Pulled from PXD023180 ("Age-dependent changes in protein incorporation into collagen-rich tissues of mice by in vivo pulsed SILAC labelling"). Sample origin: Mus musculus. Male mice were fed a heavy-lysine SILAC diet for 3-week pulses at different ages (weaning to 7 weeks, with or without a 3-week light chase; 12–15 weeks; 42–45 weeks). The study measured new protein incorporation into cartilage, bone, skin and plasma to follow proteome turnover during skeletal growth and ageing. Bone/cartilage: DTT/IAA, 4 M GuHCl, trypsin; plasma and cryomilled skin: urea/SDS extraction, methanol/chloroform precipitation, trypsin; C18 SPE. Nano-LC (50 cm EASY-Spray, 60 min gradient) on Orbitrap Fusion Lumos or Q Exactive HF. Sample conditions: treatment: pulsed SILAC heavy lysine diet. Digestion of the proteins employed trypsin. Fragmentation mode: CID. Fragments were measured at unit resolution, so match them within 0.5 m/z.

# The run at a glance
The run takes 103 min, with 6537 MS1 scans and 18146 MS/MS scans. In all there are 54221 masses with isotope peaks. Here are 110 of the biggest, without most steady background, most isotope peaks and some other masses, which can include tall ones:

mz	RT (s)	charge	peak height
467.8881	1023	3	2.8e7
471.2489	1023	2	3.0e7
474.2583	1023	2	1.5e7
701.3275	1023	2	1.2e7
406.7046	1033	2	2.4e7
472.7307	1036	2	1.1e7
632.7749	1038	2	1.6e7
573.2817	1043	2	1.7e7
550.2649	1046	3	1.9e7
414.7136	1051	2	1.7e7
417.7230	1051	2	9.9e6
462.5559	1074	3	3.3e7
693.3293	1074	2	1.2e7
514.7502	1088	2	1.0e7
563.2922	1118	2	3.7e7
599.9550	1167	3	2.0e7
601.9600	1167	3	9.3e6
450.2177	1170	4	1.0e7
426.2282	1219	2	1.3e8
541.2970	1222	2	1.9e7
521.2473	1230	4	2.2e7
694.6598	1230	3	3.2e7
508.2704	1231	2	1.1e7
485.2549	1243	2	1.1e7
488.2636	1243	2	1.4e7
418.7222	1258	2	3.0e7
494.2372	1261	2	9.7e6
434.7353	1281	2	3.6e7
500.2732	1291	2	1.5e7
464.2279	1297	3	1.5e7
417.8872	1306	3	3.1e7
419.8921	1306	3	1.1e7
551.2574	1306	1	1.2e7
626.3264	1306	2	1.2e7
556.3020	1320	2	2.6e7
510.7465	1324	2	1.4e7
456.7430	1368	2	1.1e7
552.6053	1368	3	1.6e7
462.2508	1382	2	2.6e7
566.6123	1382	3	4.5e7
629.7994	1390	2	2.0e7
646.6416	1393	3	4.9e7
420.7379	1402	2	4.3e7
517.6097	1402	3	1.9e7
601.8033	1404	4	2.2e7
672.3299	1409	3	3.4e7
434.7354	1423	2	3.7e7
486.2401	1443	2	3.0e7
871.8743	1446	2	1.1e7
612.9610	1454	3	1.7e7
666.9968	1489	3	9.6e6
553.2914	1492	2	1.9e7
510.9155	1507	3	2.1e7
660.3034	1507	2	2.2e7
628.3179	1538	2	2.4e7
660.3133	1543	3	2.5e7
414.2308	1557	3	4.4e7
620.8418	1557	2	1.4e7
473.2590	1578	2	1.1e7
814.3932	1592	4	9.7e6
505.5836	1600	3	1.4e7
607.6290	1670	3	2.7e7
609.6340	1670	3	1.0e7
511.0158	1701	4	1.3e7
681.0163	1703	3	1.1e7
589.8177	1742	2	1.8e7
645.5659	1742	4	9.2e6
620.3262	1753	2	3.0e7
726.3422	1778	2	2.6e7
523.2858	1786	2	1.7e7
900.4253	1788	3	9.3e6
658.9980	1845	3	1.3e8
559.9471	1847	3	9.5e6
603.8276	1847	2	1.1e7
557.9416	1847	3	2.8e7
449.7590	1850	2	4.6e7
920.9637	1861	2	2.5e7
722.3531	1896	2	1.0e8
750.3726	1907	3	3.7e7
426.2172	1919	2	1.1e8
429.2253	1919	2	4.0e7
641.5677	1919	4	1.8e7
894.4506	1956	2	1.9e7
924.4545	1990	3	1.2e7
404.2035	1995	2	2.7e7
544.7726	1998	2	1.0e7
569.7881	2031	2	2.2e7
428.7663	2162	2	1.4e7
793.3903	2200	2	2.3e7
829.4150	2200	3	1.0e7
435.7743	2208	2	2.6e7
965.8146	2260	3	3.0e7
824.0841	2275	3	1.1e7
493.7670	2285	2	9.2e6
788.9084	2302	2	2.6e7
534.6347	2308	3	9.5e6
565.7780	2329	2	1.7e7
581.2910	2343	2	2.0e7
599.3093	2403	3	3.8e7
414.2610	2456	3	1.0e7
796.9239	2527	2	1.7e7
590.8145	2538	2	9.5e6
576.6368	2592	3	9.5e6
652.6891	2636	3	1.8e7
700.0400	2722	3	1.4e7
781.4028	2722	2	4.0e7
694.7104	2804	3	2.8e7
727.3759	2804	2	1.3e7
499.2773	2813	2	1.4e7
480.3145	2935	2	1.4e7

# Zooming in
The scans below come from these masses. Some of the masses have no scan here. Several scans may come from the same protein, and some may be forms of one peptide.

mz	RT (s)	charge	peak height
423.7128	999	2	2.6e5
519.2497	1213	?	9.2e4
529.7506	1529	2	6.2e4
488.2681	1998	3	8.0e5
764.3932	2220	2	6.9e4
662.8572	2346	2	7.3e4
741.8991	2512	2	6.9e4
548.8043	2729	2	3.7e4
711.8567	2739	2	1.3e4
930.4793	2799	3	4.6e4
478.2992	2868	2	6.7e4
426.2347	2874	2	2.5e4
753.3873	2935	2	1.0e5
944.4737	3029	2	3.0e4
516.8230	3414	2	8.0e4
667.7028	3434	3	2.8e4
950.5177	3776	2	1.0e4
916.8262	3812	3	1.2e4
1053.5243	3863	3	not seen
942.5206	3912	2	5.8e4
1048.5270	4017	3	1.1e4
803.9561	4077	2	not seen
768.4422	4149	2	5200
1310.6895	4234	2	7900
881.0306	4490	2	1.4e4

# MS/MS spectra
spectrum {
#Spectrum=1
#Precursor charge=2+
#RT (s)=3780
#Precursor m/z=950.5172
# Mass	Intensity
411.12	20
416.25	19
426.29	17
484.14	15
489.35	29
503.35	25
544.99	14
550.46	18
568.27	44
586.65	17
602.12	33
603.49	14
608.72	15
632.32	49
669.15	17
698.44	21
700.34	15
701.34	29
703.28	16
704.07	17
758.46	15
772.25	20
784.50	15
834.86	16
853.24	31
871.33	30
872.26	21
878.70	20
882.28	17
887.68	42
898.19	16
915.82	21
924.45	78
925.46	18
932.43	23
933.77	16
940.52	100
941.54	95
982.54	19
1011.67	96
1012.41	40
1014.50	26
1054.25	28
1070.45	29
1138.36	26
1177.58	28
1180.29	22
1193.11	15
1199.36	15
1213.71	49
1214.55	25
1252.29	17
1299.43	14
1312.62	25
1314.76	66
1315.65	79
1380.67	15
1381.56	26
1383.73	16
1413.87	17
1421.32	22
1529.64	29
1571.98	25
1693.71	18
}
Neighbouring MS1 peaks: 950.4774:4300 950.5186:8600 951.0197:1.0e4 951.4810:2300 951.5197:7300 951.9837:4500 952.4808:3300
Top hit: NTISAVTW(ox)APAAVLGTVGR (confidence 75%)
Protein: Perilipin-1 (Plin1, Q8CGN5), if the peptide is right
Marked peaks:
m/z 416.25: b4
m/z 489.35: y5
m/z 568.27: b6-H2O
m/z 701.34: y7
m/z 940.52: y10
m/z 1011.67: y11
m/z 1213.71: y12
m/z 1214.55: y12 13C
m/z 1314.76: y13
m/z 1413.87: y14
m/z 1571.98: y16

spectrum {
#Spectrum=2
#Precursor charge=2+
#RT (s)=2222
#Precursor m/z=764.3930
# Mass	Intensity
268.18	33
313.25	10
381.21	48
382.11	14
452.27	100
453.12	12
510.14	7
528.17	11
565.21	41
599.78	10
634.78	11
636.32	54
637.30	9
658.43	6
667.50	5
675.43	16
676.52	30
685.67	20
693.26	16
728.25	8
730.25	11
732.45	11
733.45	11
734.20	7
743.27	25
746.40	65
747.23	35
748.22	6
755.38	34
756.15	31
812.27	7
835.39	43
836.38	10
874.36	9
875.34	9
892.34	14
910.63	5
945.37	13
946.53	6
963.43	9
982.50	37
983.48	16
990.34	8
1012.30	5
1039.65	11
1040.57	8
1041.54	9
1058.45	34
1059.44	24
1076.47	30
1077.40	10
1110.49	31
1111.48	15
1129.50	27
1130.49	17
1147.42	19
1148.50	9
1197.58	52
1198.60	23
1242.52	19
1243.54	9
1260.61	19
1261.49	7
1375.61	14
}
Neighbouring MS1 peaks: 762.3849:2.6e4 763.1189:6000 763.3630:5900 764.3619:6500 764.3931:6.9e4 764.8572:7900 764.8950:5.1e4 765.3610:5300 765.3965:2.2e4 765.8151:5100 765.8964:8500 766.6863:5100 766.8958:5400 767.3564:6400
Top hit: GTTASQM(ox)AQALALDK(+6) (confidence 99%)
Protein: Serpin B6 (Serpinb6, Q60854)
Marked peaks:
m/z 268.18: y2
m/z 313.25: b4-H2O
m/z 381.21: y3
m/z 382.11: y3 13C
m/z 452.27: y4
m/z 453.12: y4 13C
m/z 528.17: b6-H2O
m/z 565.21: y5
m/z 599.78: y11^2+
m/z 634.78: y12^2+
m/z 636.32: y6
m/z 637.30: y6 13C
m/z 693.26: b7
m/z 755.38: parent-H2O^2+
m/z 835.39: y8
m/z 836.38: y8 13C
m/z 874.36: b9-H2O
m/z 892.34: b9
m/z 945.37: b10-H2O
m/z 946.53: b10-H2O 13C
m/z 963.43: b10
m/z 982.50: y9
m/z 983.48: y9 13C
m/z 1058.45: b11-H2O
m/z 1076.47: b11
m/z 1077.40: b11 13C
m/z 1110.49: y10
m/z 1111.48: y10 13C
m/z 1129.50: b12-H2O
m/z 1147.42: b12
m/z 1148.50: b12 13C
m/z 1197.58: y11
m/z 1198.60: y11 13C
m/z 1242.52: b13-H2O
m/z 1260.61: b13
m/z 1261.49: b13 13C
m/z 1375.61: b14

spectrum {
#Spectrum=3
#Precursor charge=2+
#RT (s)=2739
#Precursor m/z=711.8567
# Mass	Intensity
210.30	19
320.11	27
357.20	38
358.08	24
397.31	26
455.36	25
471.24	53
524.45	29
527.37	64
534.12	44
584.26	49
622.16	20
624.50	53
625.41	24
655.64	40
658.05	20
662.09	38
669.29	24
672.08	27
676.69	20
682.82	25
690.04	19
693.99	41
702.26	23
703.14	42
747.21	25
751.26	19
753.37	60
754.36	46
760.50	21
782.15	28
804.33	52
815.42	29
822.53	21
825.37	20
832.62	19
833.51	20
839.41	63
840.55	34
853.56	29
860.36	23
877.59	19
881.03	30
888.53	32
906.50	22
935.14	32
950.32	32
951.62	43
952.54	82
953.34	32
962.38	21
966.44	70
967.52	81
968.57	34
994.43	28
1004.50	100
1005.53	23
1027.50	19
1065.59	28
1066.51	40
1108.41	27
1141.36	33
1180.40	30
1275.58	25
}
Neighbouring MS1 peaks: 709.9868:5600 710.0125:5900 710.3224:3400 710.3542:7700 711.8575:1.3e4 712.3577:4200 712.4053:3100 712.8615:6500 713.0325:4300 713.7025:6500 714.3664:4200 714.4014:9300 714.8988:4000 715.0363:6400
Top hit: LEDLLQDAQDEK(+6) (confidence 99%)
Protein: Plectin (Plec, Q9QXS1)
Marked peaks:
m/z 397.31: y3
m/z 471.24: b4
m/z 524.45: y9-H2O^2+
m/z 584.26: b5
m/z 655.64: y11^2+
m/z 703.14: parent-H2O^2+
m/z 839.41: y7
m/z 840.55: y7 13C
m/z 952.54: y8
m/z 953.34: y8 13C
m/z 1065.59: y9
m/z 1141.36: b10
m/z 1180.40: y10

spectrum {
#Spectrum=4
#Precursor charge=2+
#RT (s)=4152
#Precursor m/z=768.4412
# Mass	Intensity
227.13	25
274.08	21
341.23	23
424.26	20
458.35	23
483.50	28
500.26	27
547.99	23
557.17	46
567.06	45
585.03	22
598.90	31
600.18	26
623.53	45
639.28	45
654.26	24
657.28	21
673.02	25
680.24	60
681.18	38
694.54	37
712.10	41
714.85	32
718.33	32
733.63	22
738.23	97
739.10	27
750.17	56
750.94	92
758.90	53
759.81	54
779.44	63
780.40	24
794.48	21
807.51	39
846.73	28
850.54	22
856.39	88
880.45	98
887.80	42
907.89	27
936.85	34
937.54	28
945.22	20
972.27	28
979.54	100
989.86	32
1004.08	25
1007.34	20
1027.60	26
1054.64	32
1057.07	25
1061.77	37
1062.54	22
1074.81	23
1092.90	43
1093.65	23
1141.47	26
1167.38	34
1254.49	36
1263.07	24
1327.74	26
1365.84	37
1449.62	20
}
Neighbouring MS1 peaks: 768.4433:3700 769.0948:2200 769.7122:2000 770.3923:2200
Top hit: WSGLLVTVGEVLEK(+6) (confidence 99%)
Protein: Protein PRRC1 (Prrc1, Q3UPH1)
Marked peaks:
m/z 274.08: b2
m/z 557.17: b5
m/z 623.53: y5
m/z 680.24: y6
m/z 759.81: parent-H2O^2+
m/z 779.44: y7
m/z 780.40: y7 13C
m/z 856.39: b8
m/z 880.45: y8
m/z 979.54: y9
m/z 1092.90: y10
m/z 1141.47: b11
m/z 1254.49: b12

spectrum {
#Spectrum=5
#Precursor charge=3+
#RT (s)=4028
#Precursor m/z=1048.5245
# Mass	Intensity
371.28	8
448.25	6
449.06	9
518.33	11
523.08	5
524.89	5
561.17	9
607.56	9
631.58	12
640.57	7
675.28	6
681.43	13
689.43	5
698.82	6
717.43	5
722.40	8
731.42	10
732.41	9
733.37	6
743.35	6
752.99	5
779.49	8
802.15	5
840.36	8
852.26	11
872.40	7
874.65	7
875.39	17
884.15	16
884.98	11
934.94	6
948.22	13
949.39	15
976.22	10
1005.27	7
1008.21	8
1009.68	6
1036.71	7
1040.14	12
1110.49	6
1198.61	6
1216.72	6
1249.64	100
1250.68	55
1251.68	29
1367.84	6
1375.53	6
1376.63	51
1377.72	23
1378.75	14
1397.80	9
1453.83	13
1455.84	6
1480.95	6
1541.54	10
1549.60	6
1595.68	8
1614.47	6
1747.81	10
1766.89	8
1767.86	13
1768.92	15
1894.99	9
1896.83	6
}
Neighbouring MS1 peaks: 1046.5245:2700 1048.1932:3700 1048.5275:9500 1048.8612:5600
Top hit: DAQLSMPTKQ(deam)LYPESGFPEDFSILTTVK (confidence 40%); alternatively DAQ(deam)LSMPTKQLYPESGFPEDFSILTTVK (confidence 35%)
Protein: Collagen alpha-1(V) chain (Col5a1, O88207), if the peptide is right
Marked peaks, assuming the first:
m/z 448.25: y4
m/z 689.43: b12^2+
m/z 698.82: y12^2+
m/z 743.35: b7
m/z 874.65: b16^2+
m/z 884.15: y16^2+
m/z 948.22: b17^2+
m/z 1249.64: y11 or y22^2+
m/z 1453.83: y13
m/z 1747.81: b16
m/z 1766.89: y16
m/z 1894.99: b17

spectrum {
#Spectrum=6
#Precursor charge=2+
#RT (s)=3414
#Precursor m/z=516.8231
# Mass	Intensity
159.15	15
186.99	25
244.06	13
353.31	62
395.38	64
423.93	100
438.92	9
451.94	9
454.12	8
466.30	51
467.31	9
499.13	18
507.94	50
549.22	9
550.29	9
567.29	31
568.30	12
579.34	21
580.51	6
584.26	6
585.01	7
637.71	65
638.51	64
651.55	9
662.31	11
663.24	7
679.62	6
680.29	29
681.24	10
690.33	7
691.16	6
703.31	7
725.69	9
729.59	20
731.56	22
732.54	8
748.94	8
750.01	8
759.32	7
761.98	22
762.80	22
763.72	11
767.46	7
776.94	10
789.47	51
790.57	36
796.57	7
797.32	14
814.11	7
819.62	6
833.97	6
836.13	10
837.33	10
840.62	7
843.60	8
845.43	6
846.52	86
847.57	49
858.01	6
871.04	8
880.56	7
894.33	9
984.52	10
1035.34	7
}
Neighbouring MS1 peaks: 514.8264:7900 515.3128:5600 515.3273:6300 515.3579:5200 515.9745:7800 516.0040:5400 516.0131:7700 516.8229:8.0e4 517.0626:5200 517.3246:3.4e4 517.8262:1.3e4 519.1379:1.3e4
Top hit: DAGPLLISLK(+6) (confidence 99%)
Protein: Coronin-1A (Coro1a, O89053)
Marked peaks:
m/z 159.15: a2
m/z 186.99: b2
m/z 244.06: b3
m/z 353.31: y3
m/z 395.38: y7^2+
m/z 423.93: y8^2+
m/z 454.12: b5
m/z 466.30: y4
m/z 467.31: y4 13C
m/z 507.94: parent-H2O^2+
m/z 549.22: b6-H2O
m/z 567.29: b6
m/z 568.30: b6 13C
m/z 579.34: y5
m/z 580.51: y5 13C
m/z 662.31: b7-H2O
m/z 680.29: b7
m/z 681.24: b7 13C
m/z 767.46: b8
m/z 789.47: y7
m/z 846.52: y8
m/z 847.57: y8 13C
m/z 880.56: b9

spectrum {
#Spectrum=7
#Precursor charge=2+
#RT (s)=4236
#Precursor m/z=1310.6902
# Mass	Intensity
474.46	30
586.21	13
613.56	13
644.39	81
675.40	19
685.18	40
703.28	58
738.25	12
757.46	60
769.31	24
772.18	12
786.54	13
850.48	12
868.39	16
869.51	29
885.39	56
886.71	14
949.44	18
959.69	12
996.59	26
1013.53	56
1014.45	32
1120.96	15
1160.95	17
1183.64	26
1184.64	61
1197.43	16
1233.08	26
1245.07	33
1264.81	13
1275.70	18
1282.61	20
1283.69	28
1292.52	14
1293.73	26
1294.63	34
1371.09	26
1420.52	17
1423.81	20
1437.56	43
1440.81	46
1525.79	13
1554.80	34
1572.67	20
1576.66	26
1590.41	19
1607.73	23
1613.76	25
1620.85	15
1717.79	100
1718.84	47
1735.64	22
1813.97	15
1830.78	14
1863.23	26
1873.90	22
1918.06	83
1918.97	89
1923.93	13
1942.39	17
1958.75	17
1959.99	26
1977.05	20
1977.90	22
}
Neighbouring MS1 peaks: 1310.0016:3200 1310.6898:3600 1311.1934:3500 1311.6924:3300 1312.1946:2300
Top hit: GSQAFLVSIYNEQGIQQLGLELGR (confidence 99%)
Protein: Collagen alpha-1(V) chain (Col5a1, O88207)
Marked peaks:
m/z 474.46: y4
m/z 586.21: b6-H2O
m/z 644.39: y6
m/z 675.40: a7
m/z 703.28: b7
m/z 757.46: y7
m/z 772.18: b8-H2O
m/z 868.39: y8-NH3
m/z 885.39: y8
m/z 959.69: y17^2+
m/z 996.59: y9-NH3
m/z 1013.53: y9
m/z 1014.45: y9 13C
m/z 1183.64: y11
m/z 1292.52: b12-NH3
m/z 1293.73: y12-H2O
m/z 1420.52: b13-NH3
m/z 1423.81: y13-NH3
m/z 1437.56: b13
m/z 1440.81: y13
m/z 1554.80: y14
m/z 1607.73: b15
m/z 1717.79: y15
m/z 1718.84: y15 13C
m/z 1735.64: b16
m/z 1813.97: y16-NH3
m/z 1830.78: y16
m/z 1918.06: y17
m/z 1918.97: y17 13C
m/z 1959.99: b18-NH3
m/z 1977.05: b18
m/z 1977.90: b18 13C

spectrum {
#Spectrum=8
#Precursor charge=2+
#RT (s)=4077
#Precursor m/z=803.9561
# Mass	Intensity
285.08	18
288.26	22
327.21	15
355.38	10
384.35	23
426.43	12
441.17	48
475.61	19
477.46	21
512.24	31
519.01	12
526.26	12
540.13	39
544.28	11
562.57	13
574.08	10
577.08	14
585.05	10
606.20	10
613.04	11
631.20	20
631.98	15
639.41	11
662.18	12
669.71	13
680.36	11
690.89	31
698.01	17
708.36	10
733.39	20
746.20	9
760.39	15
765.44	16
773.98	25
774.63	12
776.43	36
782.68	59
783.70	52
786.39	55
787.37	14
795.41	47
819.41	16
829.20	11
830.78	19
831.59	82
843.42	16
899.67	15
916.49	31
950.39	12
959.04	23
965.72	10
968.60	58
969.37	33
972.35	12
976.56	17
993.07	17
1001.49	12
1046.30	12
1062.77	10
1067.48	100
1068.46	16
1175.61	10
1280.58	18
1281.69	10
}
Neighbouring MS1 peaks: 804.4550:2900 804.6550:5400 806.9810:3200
Top hit: (carb)-GLLGGVVHTVQNTLR (confidence 90%)
Protein: Perilipin-1 (Plin1, Q8CGN5)
Marked peaks:
m/z 288.26: y2
m/z 327.21: b3
m/z 384.35: b4
m/z 441.17: b5
m/z 512.24: a6
m/z 540.13: b6
m/z 631.20: y5
m/z 639.41: b7
m/z 776.43: b8
m/z 831.59: y7
m/z 968.60: y8
m/z 976.56: b10
m/z 1067.48: y9
m/z 1068.46: y9 13C
m/z 1280.58: y12
m/z 1281.69: y12 13C

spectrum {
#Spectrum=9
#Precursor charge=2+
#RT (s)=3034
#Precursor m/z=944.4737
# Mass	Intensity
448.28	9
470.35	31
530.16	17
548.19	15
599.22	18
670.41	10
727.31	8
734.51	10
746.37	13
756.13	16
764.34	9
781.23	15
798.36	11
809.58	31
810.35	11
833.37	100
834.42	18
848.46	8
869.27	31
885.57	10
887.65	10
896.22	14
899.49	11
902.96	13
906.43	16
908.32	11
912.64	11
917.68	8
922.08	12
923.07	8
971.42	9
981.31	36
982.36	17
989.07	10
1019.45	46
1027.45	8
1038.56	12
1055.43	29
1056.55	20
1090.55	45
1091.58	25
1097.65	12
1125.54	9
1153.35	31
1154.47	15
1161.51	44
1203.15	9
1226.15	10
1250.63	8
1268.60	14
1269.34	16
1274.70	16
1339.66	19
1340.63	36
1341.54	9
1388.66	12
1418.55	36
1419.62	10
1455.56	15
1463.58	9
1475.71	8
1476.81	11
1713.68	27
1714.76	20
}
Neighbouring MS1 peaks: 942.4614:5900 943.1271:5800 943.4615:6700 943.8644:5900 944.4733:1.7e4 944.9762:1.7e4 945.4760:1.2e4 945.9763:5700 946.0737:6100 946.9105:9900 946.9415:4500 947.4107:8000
Top hit: GVQGASNLAAWSM(ox)EPVVR (confidence 99%)
Protein: Perilipin-1 (Plin1, Q8CGN5)
Marked peaks:
m/z 470.35: y4
m/z 599.22: y5
m/z 727.31: b8
m/z 746.37: y6
m/z 781.23: b9-NH3
m/z 798.36: b9
m/z 833.37: y7
m/z 834.42: y7 13C
m/z 869.27: b10
m/z 1019.45: y8
m/z 1027.45: a11
m/z 1038.56: b11-NH3
m/z 1055.43: b11
m/z 1056.55: b11 13C
m/z 1090.55: y9
m/z 1091.58: y9 13C
m/z 1125.54: b12-NH3
m/z 1161.51: y10
m/z 1274.70: y11
m/z 1388.66: y12
m/z 1418.55: b14
m/z 1419.62: b14 13C
m/z 1475.71: y13
m/z 1713.68: b17
m/z 1714.76: b17 13C

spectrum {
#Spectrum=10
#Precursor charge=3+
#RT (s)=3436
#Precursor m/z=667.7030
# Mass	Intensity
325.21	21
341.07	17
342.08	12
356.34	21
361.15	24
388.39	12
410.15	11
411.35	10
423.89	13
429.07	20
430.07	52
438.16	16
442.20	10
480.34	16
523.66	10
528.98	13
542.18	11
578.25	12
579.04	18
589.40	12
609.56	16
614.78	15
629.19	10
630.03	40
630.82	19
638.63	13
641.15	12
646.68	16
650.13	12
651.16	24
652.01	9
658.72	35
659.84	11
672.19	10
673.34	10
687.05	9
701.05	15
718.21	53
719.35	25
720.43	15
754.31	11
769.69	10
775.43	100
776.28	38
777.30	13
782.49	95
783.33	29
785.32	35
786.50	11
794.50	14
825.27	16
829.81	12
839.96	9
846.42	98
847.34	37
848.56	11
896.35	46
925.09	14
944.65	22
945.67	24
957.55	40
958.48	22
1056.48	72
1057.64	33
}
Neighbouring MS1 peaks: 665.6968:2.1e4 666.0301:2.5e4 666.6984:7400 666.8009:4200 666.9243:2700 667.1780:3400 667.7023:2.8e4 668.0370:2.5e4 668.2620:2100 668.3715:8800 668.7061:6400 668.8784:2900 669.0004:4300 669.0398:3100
Top hit: IPNIYAIGDVVAGPM(ox)LAHK(+6) (confidence 60%); alternatively IPNIYAIGDVVAGP(ox)MLAHK(+6) (confidence 40%)
Protein: Dihydrolipoyl dehydrogenase, mitochondrial (Dld, O08749)
Marked peaks, assuming the first:
m/z 325.21: b3
m/z 361.15: y3
m/z 388.39: y7^2+
m/z 423.89: y8^2+
m/z 438.16: b4
m/z 528.98: b10^2+
m/z 578.25: b11^2+
m/z 630.03: y18^3+
m/z 701.05: y14^2+
m/z 718.21: y6
m/z 719.35: y6 13C
m/z 775.43: y7
m/z 776.28: y7 13C
m/z 782.49: y15^2+
m/z 785.32: b7
m/z 786.50: b7 13C
m/z 846.42: y8
m/z 847.34: y8 13C
m/z 896.35: y17^2+
m/z 925.09: b18^2+
m/z 944.65: y18^2+
m/z 945.67: y9
m/z 957.55: b9
m/z 958.48: b9 13C
m/z 1056.48: b10
m/z 1057.64: b10 13C

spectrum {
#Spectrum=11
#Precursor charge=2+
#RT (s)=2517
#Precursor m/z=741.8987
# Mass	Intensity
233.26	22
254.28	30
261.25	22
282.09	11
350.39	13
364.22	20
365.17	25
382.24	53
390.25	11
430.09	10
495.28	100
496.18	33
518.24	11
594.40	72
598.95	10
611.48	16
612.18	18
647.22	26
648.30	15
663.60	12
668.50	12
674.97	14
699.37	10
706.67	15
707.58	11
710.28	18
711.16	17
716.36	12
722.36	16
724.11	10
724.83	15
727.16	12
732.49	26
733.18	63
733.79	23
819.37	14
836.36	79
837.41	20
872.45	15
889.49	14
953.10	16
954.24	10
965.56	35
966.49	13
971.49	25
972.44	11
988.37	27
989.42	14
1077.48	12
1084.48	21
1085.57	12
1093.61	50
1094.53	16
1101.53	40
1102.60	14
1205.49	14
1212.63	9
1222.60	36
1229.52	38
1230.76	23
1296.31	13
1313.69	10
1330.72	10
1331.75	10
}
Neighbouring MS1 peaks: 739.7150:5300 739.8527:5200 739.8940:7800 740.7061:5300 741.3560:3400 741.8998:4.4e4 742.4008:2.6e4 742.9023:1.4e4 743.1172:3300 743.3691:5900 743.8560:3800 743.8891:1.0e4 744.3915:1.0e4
Top hit: FLEQQNQVLETK(+6) (confidence 99%)
Protein: Keratin, type II cytoskeletal 72 (Krt72, Q6IME9) (or a close relative)
Marked peaks:
m/z 233.26: a2
m/z 254.28: y2
m/z 261.25: b2
m/z 365.17: y3-H2O
m/z 390.25: b3
m/z 518.24: b4
m/z 668.50: y11^2+
m/z 733.18: parent-H2O^2+
m/z 819.37: y7-H2O
m/z 965.56: y8
m/z 966.49: y8 13C
m/z 1093.61: y9
m/z 1094.53: y9 13C
m/z 1212.63: b10-NH3
m/z 1222.60: y10
m/z 1229.52: b10
m/z 1313.69: b11-NH3
m/z 1330.72: b11
m/z 1331.75: b11 13C

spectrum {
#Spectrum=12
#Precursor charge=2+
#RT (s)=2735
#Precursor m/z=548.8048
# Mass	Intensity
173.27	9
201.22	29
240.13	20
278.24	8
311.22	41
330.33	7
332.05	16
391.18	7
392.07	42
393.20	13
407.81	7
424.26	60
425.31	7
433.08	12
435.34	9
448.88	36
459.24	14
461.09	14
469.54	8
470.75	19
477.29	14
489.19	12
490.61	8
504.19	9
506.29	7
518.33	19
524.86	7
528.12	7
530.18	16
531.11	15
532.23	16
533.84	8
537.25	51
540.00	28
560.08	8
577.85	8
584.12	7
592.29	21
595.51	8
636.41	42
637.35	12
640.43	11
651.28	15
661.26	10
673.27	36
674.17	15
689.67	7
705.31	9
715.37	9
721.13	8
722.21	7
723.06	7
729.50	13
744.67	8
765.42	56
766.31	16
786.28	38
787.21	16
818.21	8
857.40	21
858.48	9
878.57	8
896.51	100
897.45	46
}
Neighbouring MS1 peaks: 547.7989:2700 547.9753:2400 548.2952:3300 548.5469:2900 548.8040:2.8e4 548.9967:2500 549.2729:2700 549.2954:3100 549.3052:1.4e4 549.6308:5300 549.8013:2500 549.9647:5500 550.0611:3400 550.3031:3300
Top hit: AEMEVLLASK(+6) (confidence 99%)
Protein: Plectin (Plec, Q9QXS1)
Marked peaks:
m/z 240.13: y2
m/z 311.22: y3
m/z 332.05: b3
m/z 424.26: y4
m/z 425.31: y4 13C
m/z 433.08: a4
m/z 448.88: y8^2+
m/z 461.09: b4
m/z 532.23: a5
m/z 537.25: y5
m/z 540.00: parent-H2O^2+
m/z 560.08: b5
m/z 636.41: y6
m/z 637.35: y6 13C
m/z 673.27: b6
m/z 674.17: b6 13C
m/z 765.42: y7
m/z 766.31: y7 13C
m/z 786.28: b7
m/z 787.21: b7 13C
m/z 857.40: b8
m/z 858.48: b8 13C
m/z 878.57: y8-H2O
m/z 896.51: y8
m/z 897.45: y8 13C

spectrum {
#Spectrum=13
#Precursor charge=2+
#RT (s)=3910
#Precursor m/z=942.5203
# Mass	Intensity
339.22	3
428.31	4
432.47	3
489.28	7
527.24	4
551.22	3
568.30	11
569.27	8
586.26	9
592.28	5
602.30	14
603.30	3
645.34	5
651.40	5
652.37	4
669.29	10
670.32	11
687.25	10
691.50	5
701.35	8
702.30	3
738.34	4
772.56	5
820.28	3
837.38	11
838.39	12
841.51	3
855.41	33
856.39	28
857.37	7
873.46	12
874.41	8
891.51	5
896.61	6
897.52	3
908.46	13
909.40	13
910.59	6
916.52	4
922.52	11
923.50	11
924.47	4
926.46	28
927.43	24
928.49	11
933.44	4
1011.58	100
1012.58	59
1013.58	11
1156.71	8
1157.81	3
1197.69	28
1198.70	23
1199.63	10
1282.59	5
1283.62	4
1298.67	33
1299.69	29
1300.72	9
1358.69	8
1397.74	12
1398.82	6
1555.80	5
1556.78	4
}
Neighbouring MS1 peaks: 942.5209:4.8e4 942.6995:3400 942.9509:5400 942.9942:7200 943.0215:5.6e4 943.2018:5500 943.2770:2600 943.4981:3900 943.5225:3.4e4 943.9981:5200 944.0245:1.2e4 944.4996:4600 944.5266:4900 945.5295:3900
Top hit: NTISAVTWAPAAVLGTVGR (confidence 99%)
Protein: Perilipin-1 (Plin1, Q8CGN5)
Marked peaks:
m/z 489.28: y5
m/z 568.30: b6-H2O
m/z 586.26: b6
m/z 602.30: y6
m/z 603.30: y6 13C
m/z 669.29: b7-H2O
m/z 670.32: b7-NH3
m/z 687.25: b7
m/z 701.35: y7
m/z 702.30: y7 13C
m/z 772.56: y8
m/z 855.41: b8-H2O
m/z 873.46: b8
m/z 874.41: b8 13C
m/z 916.52: a9
m/z 922.52: y10-H2O
m/z 923.50: y10-NH3
m/z 924.47: y10-NH3 13C
m/z 926.46: b9-H2O
m/z 1011.58: y11
m/z 1012.58: y11 13C
m/z 1197.69: y12
m/z 1198.70: y12 13C
m/z 1282.59: b13
m/z 1283.62: b13 13C
m/z 1298.67: y13
m/z 1299.69: y13 13C
m/z 1397.74: y14
m/z 1398.82: y14 13C
m/z 1555.80: y16
m/z 1556.78: y16 13C

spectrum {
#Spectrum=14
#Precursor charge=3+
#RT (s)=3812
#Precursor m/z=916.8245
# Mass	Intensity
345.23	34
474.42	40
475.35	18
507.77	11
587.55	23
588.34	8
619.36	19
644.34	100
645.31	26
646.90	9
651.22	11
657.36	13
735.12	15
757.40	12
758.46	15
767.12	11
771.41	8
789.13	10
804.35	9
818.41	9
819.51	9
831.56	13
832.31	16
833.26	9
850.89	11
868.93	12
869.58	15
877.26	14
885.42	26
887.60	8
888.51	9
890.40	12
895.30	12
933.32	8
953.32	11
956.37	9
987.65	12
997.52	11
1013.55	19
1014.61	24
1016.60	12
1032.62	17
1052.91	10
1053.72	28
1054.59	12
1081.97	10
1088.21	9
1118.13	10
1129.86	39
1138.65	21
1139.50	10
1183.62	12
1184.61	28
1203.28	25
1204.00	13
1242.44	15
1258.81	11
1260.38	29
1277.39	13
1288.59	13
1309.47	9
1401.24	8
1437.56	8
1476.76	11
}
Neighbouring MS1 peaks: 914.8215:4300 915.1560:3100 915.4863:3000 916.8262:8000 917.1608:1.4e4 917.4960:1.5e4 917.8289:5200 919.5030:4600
Against scan 7, the neutral mass is about 128.09 Da heavier. The peaks in common include that scan's y4, y6, y7, y8, y9 and y11. Shifted by that mass: scan 7's b7 to 831.56 (b8 here).
Top hit: KGSQAFLVSIYNEQGIQQLGLELGR (confidence 99%)
Protein: Collagen alpha-1(V) chain (Col5a1, O88207)
Marked peaks:
m/z 345.23: y3
m/z 474.42: y4
m/z 587.55: y5
m/z 619.36: b6
m/z 644.34: y6
m/z 645.31: y6 13C
m/z 757.40: y7
m/z 831.56: b8
m/z 868.93: b16^2+
m/z 885.42: y8
m/z 987.65: b18-H2O^2+
m/z 1013.55: y9
m/z 1014.61: b10-NH3
m/z 1081.97: b20^2+
m/z 1183.62: y11
m/z 1437.56: b13

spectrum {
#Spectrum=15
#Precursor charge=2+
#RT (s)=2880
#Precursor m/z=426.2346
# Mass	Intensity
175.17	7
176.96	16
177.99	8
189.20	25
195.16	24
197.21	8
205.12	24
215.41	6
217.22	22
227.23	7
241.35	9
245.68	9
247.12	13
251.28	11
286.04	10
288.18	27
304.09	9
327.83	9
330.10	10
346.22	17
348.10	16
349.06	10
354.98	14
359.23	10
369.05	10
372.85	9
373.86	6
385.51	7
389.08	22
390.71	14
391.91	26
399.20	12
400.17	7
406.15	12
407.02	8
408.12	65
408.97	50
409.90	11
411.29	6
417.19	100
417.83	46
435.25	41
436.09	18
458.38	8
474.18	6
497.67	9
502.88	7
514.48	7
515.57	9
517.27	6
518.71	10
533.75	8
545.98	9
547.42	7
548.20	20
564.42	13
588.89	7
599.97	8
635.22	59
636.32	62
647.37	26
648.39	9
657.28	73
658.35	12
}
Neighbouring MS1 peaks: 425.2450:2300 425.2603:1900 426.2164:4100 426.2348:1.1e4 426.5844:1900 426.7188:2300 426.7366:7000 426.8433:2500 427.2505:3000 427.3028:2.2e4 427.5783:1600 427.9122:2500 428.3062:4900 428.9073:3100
Top hit: DTSLFLR (confidence 99%)
Protein: Hormone-sensitive lipase (Lipe, P54310)
Marked peaks:
m/z 175.17: y1
m/z 189.20: a2
m/z 217.22: b2
m/z 286.04: b3-H2O
m/z 288.18: y2
m/z 304.09: b3
m/z 399.20: b4-H2O
m/z 435.25: y3
m/z 548.20: y4
m/z 564.42: b5
m/z 635.22: y5

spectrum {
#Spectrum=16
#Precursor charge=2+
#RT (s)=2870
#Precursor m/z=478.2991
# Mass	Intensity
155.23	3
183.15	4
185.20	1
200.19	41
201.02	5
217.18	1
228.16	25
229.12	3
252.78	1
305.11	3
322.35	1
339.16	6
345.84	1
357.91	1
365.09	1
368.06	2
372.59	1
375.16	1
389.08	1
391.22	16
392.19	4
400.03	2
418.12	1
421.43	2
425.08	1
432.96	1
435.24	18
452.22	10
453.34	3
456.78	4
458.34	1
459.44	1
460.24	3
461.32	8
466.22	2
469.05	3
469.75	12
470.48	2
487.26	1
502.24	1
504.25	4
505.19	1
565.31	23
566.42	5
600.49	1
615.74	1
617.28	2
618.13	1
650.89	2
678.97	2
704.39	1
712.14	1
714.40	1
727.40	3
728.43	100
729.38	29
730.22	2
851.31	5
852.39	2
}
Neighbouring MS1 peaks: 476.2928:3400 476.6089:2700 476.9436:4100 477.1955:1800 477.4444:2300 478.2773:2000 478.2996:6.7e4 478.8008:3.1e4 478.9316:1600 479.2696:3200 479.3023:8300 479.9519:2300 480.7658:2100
Top hit: NLYIISVK(+6) (confidence 99%)
Protein: Large ribosomal subunit protein uL14 (Rpl23, P62830)
Marked peaks:
m/z 200.19: a2
m/z 228.16: b2
m/z 339.16: y3
m/z 391.22: b3
m/z 392.19: b3 13C
m/z 435.24: y4-NH3
m/z 452.22: y4
m/z 453.34: y4 13C
m/z 504.25: b4
m/z 505.19: b4 13C
m/z 565.31: y5
m/z 566.42: y5 13C
m/z 728.43: y6
m/z 729.38: y6 13C

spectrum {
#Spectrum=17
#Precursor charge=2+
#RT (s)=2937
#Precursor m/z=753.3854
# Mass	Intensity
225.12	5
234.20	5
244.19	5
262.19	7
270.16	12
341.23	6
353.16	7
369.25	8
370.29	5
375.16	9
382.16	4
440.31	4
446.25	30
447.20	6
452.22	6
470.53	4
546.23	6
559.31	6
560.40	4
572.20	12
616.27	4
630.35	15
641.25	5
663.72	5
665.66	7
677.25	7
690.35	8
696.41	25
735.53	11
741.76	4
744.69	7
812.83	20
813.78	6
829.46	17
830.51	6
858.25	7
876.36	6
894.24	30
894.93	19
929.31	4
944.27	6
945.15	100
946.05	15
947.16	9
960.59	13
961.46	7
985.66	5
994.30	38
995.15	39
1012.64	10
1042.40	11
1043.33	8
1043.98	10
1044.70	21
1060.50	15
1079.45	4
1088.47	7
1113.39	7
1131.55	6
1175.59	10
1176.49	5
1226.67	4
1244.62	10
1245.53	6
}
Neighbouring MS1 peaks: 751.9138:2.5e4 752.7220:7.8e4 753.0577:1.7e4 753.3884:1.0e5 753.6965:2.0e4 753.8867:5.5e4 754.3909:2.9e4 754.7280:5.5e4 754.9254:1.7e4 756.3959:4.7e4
Relative to scan 2, this peptide measures about 22.02 Da lighter. Shifted by that mass: scan 2's y9 to 960.59, y10 to 1088.47, y11 to 1175.59.
Top hit: GTTASQMAQALALDK (confidence 99%)
Protein: Serpin B6 (Serpinb6, Q60854)
Marked peaks:
m/z 244.19: y2-H2O
m/z 262.19: y2
m/z 375.16: y3
m/z 446.25: y4
m/z 447.20: y4 13C
m/z 546.23: b6
m/z 559.31: y5
m/z 630.35: y6
m/z 677.25: b7
m/z 829.46: y8
m/z 830.51: y8 13C
m/z 876.36: b9
m/z 929.31: b10-H2O
m/z 960.59: y9
m/z 961.46: y9 13C
m/z 1042.40: b11-H2O
m/z 1043.33: b11-H2O 13C
m/z 1060.50: b11
m/z 1088.47: y10
m/z 1131.55: b12
m/z 1175.59: y11
m/z 1176.49: y11 13C
m/z 1226.67: b13-H2O
m/z 1244.62: b13
m/z 1245.53: b13 13C

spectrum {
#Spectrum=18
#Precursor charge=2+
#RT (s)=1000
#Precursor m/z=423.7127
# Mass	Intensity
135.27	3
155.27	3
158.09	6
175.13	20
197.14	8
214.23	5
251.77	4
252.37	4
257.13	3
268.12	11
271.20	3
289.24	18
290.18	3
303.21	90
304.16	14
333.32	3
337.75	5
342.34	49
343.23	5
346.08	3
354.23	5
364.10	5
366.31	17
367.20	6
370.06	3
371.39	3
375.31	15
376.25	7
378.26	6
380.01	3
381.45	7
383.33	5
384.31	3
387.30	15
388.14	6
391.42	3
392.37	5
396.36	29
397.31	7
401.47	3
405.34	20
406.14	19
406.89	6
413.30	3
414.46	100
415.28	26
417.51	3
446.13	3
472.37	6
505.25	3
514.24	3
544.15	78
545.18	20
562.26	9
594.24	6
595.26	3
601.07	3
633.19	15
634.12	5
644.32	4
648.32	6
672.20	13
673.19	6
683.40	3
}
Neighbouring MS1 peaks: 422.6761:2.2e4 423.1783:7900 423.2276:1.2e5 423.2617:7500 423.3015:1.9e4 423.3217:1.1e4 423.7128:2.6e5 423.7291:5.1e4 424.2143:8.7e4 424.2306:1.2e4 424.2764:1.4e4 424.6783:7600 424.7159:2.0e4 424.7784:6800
Top hit: GRAGSDGAR (confidence 99%)
Protein: Collagen alpha-1(V) chain (Col5a1, O88207)
Marked peaks:
m/z 158.09: y1-NH3
m/z 175.13: y1
m/z 197.14: b2-NH3
m/z 214.23: b2
m/z 257.13: a3
m/z 268.12: b3-NH3
m/z 303.21: y3
m/z 342.34: b4
m/z 414.46: parent-H2O^2+
m/z 505.25: y5
m/z 544.15: b6
m/z 545.18: b6 13C
m/z 562.26: y6
m/z 633.19: y7
m/z 634.12: y7 13C
m/z 672.20: b8
m/z 673.19: b8 13C

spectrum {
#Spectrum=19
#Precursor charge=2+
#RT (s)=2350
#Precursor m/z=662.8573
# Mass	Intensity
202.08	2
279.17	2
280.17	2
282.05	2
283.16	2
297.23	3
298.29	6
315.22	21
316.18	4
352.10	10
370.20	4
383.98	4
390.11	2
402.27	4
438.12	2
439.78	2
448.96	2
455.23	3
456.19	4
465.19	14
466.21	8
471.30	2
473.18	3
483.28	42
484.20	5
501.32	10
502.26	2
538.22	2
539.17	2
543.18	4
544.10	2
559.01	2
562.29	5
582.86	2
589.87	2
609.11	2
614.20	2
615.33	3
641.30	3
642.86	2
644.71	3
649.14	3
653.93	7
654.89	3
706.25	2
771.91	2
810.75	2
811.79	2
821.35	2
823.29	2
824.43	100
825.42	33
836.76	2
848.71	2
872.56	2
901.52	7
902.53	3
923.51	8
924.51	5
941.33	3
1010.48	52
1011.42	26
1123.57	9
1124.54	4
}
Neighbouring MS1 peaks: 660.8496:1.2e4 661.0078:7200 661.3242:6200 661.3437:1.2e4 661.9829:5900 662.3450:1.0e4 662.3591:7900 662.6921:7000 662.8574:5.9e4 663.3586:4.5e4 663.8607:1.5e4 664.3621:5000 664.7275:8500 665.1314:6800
Top hit: NSISVPIASTSDK(+6) (confidence 99%)
Protein: Perilipin-1 (Plin1, Q8CGN5)
Marked peaks:
m/z 297.23: b3-H2O
m/z 298.29: b3-NH3
m/z 315.22: b3
m/z 402.27: b4
m/z 438.12: y4-H2O
m/z 456.19: y4
m/z 473.18: a5
m/z 483.28: b5-H2O
m/z 501.32: b5
m/z 502.26: b5 13C
m/z 543.18: y5
m/z 562.29: y11^2+
m/z 653.93: parent-H2O^2+
m/z 824.43: y8
m/z 825.42: y8 13C
m/z 923.51: y9
m/z 924.51: y9 13C
m/z 1010.48: y10
m/z 1011.42: y10 13C
m/z 1123.57: y11
m/z 1124.54: y11 13C

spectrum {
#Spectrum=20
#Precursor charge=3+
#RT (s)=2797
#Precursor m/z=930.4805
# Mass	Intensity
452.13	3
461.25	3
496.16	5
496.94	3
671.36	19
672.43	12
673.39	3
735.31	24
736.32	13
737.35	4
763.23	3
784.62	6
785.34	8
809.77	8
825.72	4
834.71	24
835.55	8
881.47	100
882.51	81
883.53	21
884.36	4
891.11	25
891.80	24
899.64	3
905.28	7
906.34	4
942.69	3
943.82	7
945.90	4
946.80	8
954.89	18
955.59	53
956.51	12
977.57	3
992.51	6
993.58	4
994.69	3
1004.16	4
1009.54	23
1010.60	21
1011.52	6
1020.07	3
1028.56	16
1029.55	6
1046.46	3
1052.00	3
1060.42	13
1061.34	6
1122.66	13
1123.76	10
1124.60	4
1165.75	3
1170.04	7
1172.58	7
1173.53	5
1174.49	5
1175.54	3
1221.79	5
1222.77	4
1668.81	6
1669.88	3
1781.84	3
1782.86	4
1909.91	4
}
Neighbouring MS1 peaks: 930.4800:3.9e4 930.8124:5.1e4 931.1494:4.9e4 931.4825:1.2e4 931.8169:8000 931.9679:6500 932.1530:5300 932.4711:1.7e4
Top hit: GEAGHP(ox)GLP(ox)GPP(ox)GPP(ox)GEVIQPLPIQASR (confidence 35%)
Protein: Collagen alpha-1(V) chain (Col5a1, O88207), if the peptide is right
Marked peaks:
m/z 452.13: b5
m/z 461.25: y4
m/z 671.36: y6
m/z 735.31: b8
m/z 736.32: b8 13C
m/z 785.34: b17^2+
m/z 834.71: b18^2+
m/z 881.47: y8
m/z 891.11: b19^2+
m/z 905.28: b10
m/z 906.34: b10 13C
m/z 945.90: b20-H2O^2+
m/z 954.89: b20^2+
m/z 992.51: y9-NH3
m/z 993.58: y9-NH3 13C
m/z 1009.54: y9
m/z 1060.42: b22^2+
m/z 1122.66: y10
m/z 1123.76: y10 13C
m/z 1172.58: b13
m/z 1173.53: b13 13C
m/z 1221.79: y11
m/z 1222.77: y11 13C

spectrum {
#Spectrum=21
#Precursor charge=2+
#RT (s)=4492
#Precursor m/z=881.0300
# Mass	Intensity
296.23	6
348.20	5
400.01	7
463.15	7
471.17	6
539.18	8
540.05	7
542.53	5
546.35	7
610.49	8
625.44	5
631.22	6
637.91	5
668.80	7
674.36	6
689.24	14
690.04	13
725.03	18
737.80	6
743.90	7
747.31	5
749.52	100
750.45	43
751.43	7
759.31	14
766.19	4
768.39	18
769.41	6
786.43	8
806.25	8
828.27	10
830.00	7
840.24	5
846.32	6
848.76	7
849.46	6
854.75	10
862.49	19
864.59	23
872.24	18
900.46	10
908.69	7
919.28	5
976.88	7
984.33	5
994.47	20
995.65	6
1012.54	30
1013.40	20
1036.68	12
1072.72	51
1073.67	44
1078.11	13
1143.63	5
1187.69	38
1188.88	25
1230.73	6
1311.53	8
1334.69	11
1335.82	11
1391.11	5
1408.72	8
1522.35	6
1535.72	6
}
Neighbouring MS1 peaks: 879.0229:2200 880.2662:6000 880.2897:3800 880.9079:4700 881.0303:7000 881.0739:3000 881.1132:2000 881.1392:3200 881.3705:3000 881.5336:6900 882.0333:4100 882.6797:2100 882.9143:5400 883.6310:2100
Top hit: LLSLM(ox)DPLLPLSVLSK(+6) (confidence 99%)
Protein: Hormone-sensitive lipase (Lipe, P54310)
Marked peaks:
m/z 296.23: b3-H2O
m/z 539.18: y5
m/z 546.35: a5
m/z 689.24: b6
m/z 749.52: y7
m/z 750.45: y7 13C
m/z 768.39: b7-H2O
m/z 769.41: b7-H2O 13C
m/z 786.43: b7
m/z 862.49: y8
m/z 872.24: parent-H2O^2+
m/z 994.47: b9-H2O
m/z 995.65: b9-H2O 13C
m/z 1012.54: b9
m/z 1013.40: b9 13C
m/z 1072.72: y10
m/z 1073.67: y10 13C
m/z 1187.69: y11
m/z 1188.88: y11 13C
m/z 1334.69: y12
m/z 1408.72: b13

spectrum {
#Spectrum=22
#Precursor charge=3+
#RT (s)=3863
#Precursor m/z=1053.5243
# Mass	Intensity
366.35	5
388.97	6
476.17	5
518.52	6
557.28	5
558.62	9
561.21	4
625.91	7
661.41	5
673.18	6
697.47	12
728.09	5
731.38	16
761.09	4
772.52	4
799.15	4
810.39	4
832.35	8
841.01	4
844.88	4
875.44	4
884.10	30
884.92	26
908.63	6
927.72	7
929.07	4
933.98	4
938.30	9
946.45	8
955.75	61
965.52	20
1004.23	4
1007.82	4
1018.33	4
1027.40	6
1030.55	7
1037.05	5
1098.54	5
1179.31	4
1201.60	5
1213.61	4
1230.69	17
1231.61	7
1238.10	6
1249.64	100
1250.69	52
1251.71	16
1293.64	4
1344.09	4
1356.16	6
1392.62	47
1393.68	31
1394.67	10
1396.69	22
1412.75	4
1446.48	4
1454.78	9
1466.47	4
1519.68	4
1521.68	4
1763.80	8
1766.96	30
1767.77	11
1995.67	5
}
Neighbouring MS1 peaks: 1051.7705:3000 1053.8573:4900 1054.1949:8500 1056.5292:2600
Top hit: DAQLSM(ox)PTKQLYPESGFPEDFSILTTVK (confidence 90%)
Protein: Collagen alpha-1(V) chain (Col5a1, O88207)
Marked peaks:
m/z 558.62: b10^2+
m/z 561.21: y5
m/z 731.38: a7
m/z 832.35: a8
m/z 884.10: y16^2+
m/z 908.63: y8
m/z 946.45: b17-H2O^2+
m/z 955.75: b17^2+
m/z 965.52: y17^2+
m/z 1004.23: b18^2+
m/z 1098.54: b10-H2O
m/z 1201.60: a11
m/z 1249.64: y11
m/z 1250.69: y11 13C
m/z 1356.16: b24^2+
m/z 1392.62: b12
m/z 1393.68: b12 13C
m/z 1396.69: y12
m/z 1766.96: y16
m/z 1767.77: y16 13C

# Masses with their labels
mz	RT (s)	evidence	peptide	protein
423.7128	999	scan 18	GRAGSDGAR	Col5a1
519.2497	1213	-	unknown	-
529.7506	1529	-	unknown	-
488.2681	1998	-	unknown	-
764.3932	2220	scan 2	GTTASQM(ox)AQALALDK(+6)	Serpinb6
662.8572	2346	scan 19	NSISVPIASTSDK(+6)	Plin1
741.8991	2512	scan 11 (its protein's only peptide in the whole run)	FLEQQNQVLETK(+6)	Krt72 (or a close relative) (rests on one peptide)
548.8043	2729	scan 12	AEMEVLLASK(+6)	Plec
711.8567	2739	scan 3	LEDLLQDAQDEK(+6)	Plec
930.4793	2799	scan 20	GEAGHP(ox)GLP(ox)GPP(ox)GPP(ox)GEVIQPLPIQASR (only a guess)	Col5a1, if the peptide is right
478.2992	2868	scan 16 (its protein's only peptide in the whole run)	NLYIISVK(+6)	Rpl23 (rests on one peptide)
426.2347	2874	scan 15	DTSLFLR	Lipe
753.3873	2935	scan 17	GTTASQMAQALALDK	Serpinb6
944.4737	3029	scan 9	GVQGASNLAAWSM(ox)EPVVR	Plin1
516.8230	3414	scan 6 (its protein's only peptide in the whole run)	DAGPLLISLK(+6)	Coro1a (rests on one peptide)
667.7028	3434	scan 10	IPNIYAIGDVVAGPM(ox)LAHK(+6) (site uncertain)	Dld
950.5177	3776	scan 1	NTISAVTW(ox)APAAVLGTVGR (uncertain)	Plin1, if the peptide is right
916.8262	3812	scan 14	KGSQAFLVSIYNEQGIQQLGLELGR	Col5a1
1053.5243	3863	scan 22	DAQLSM(ox)PTKQLYPESGFPEDFSILTTVK	Col5a1
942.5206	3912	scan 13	NTISAVTWAPAAVLGTVGR	Plin1
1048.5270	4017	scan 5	DAQLSMPTKQ(deam)LYPESGFPEDFSILTTVK (only a guess)	Col5a1, if the peptide is right
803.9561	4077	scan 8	(carb)-GLLGGVVHTVQNTLR	Plin1
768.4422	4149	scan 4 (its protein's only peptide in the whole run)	WSGLLVTVGEVLEK(+6)	Prrc1 (rests on one peptide)
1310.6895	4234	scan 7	GSQAFLVSIYNEQGIQQLGLELGR	Col5a1
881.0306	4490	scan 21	LLSLM(ox)DPLLPLSVLSK(+6)	Lipe

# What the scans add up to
- Scans 3 and 12: 2 peptides of Plectin (Plec, Q9QXS1). These scans cover residues 905-916 and 1907-1916 of its 4691 residues.
- Scans 7, 14, 18 and 22: 4 peptides of Collagen alpha-1(V) chain (Col5a1, O88207). These scans cover residues 80-107, 110-134 and 610-618 of its 1838 residues. Scans 5 and 20 may belong here too.
- Scans 8, 9, 13 and 19: 4 peptides of Perilipin-1 (Plin1, Q8CGN5). These scans cover residues 61-78, 129-141 and 332-365 of its 517 residues. Scan 1 may belong here too.
- Scans 15 and 21: 2 peptides of Hormone-sensitive lipase (Lipe, P54310). These scans cover residues 465-480 and 510-516 of its 759 residues.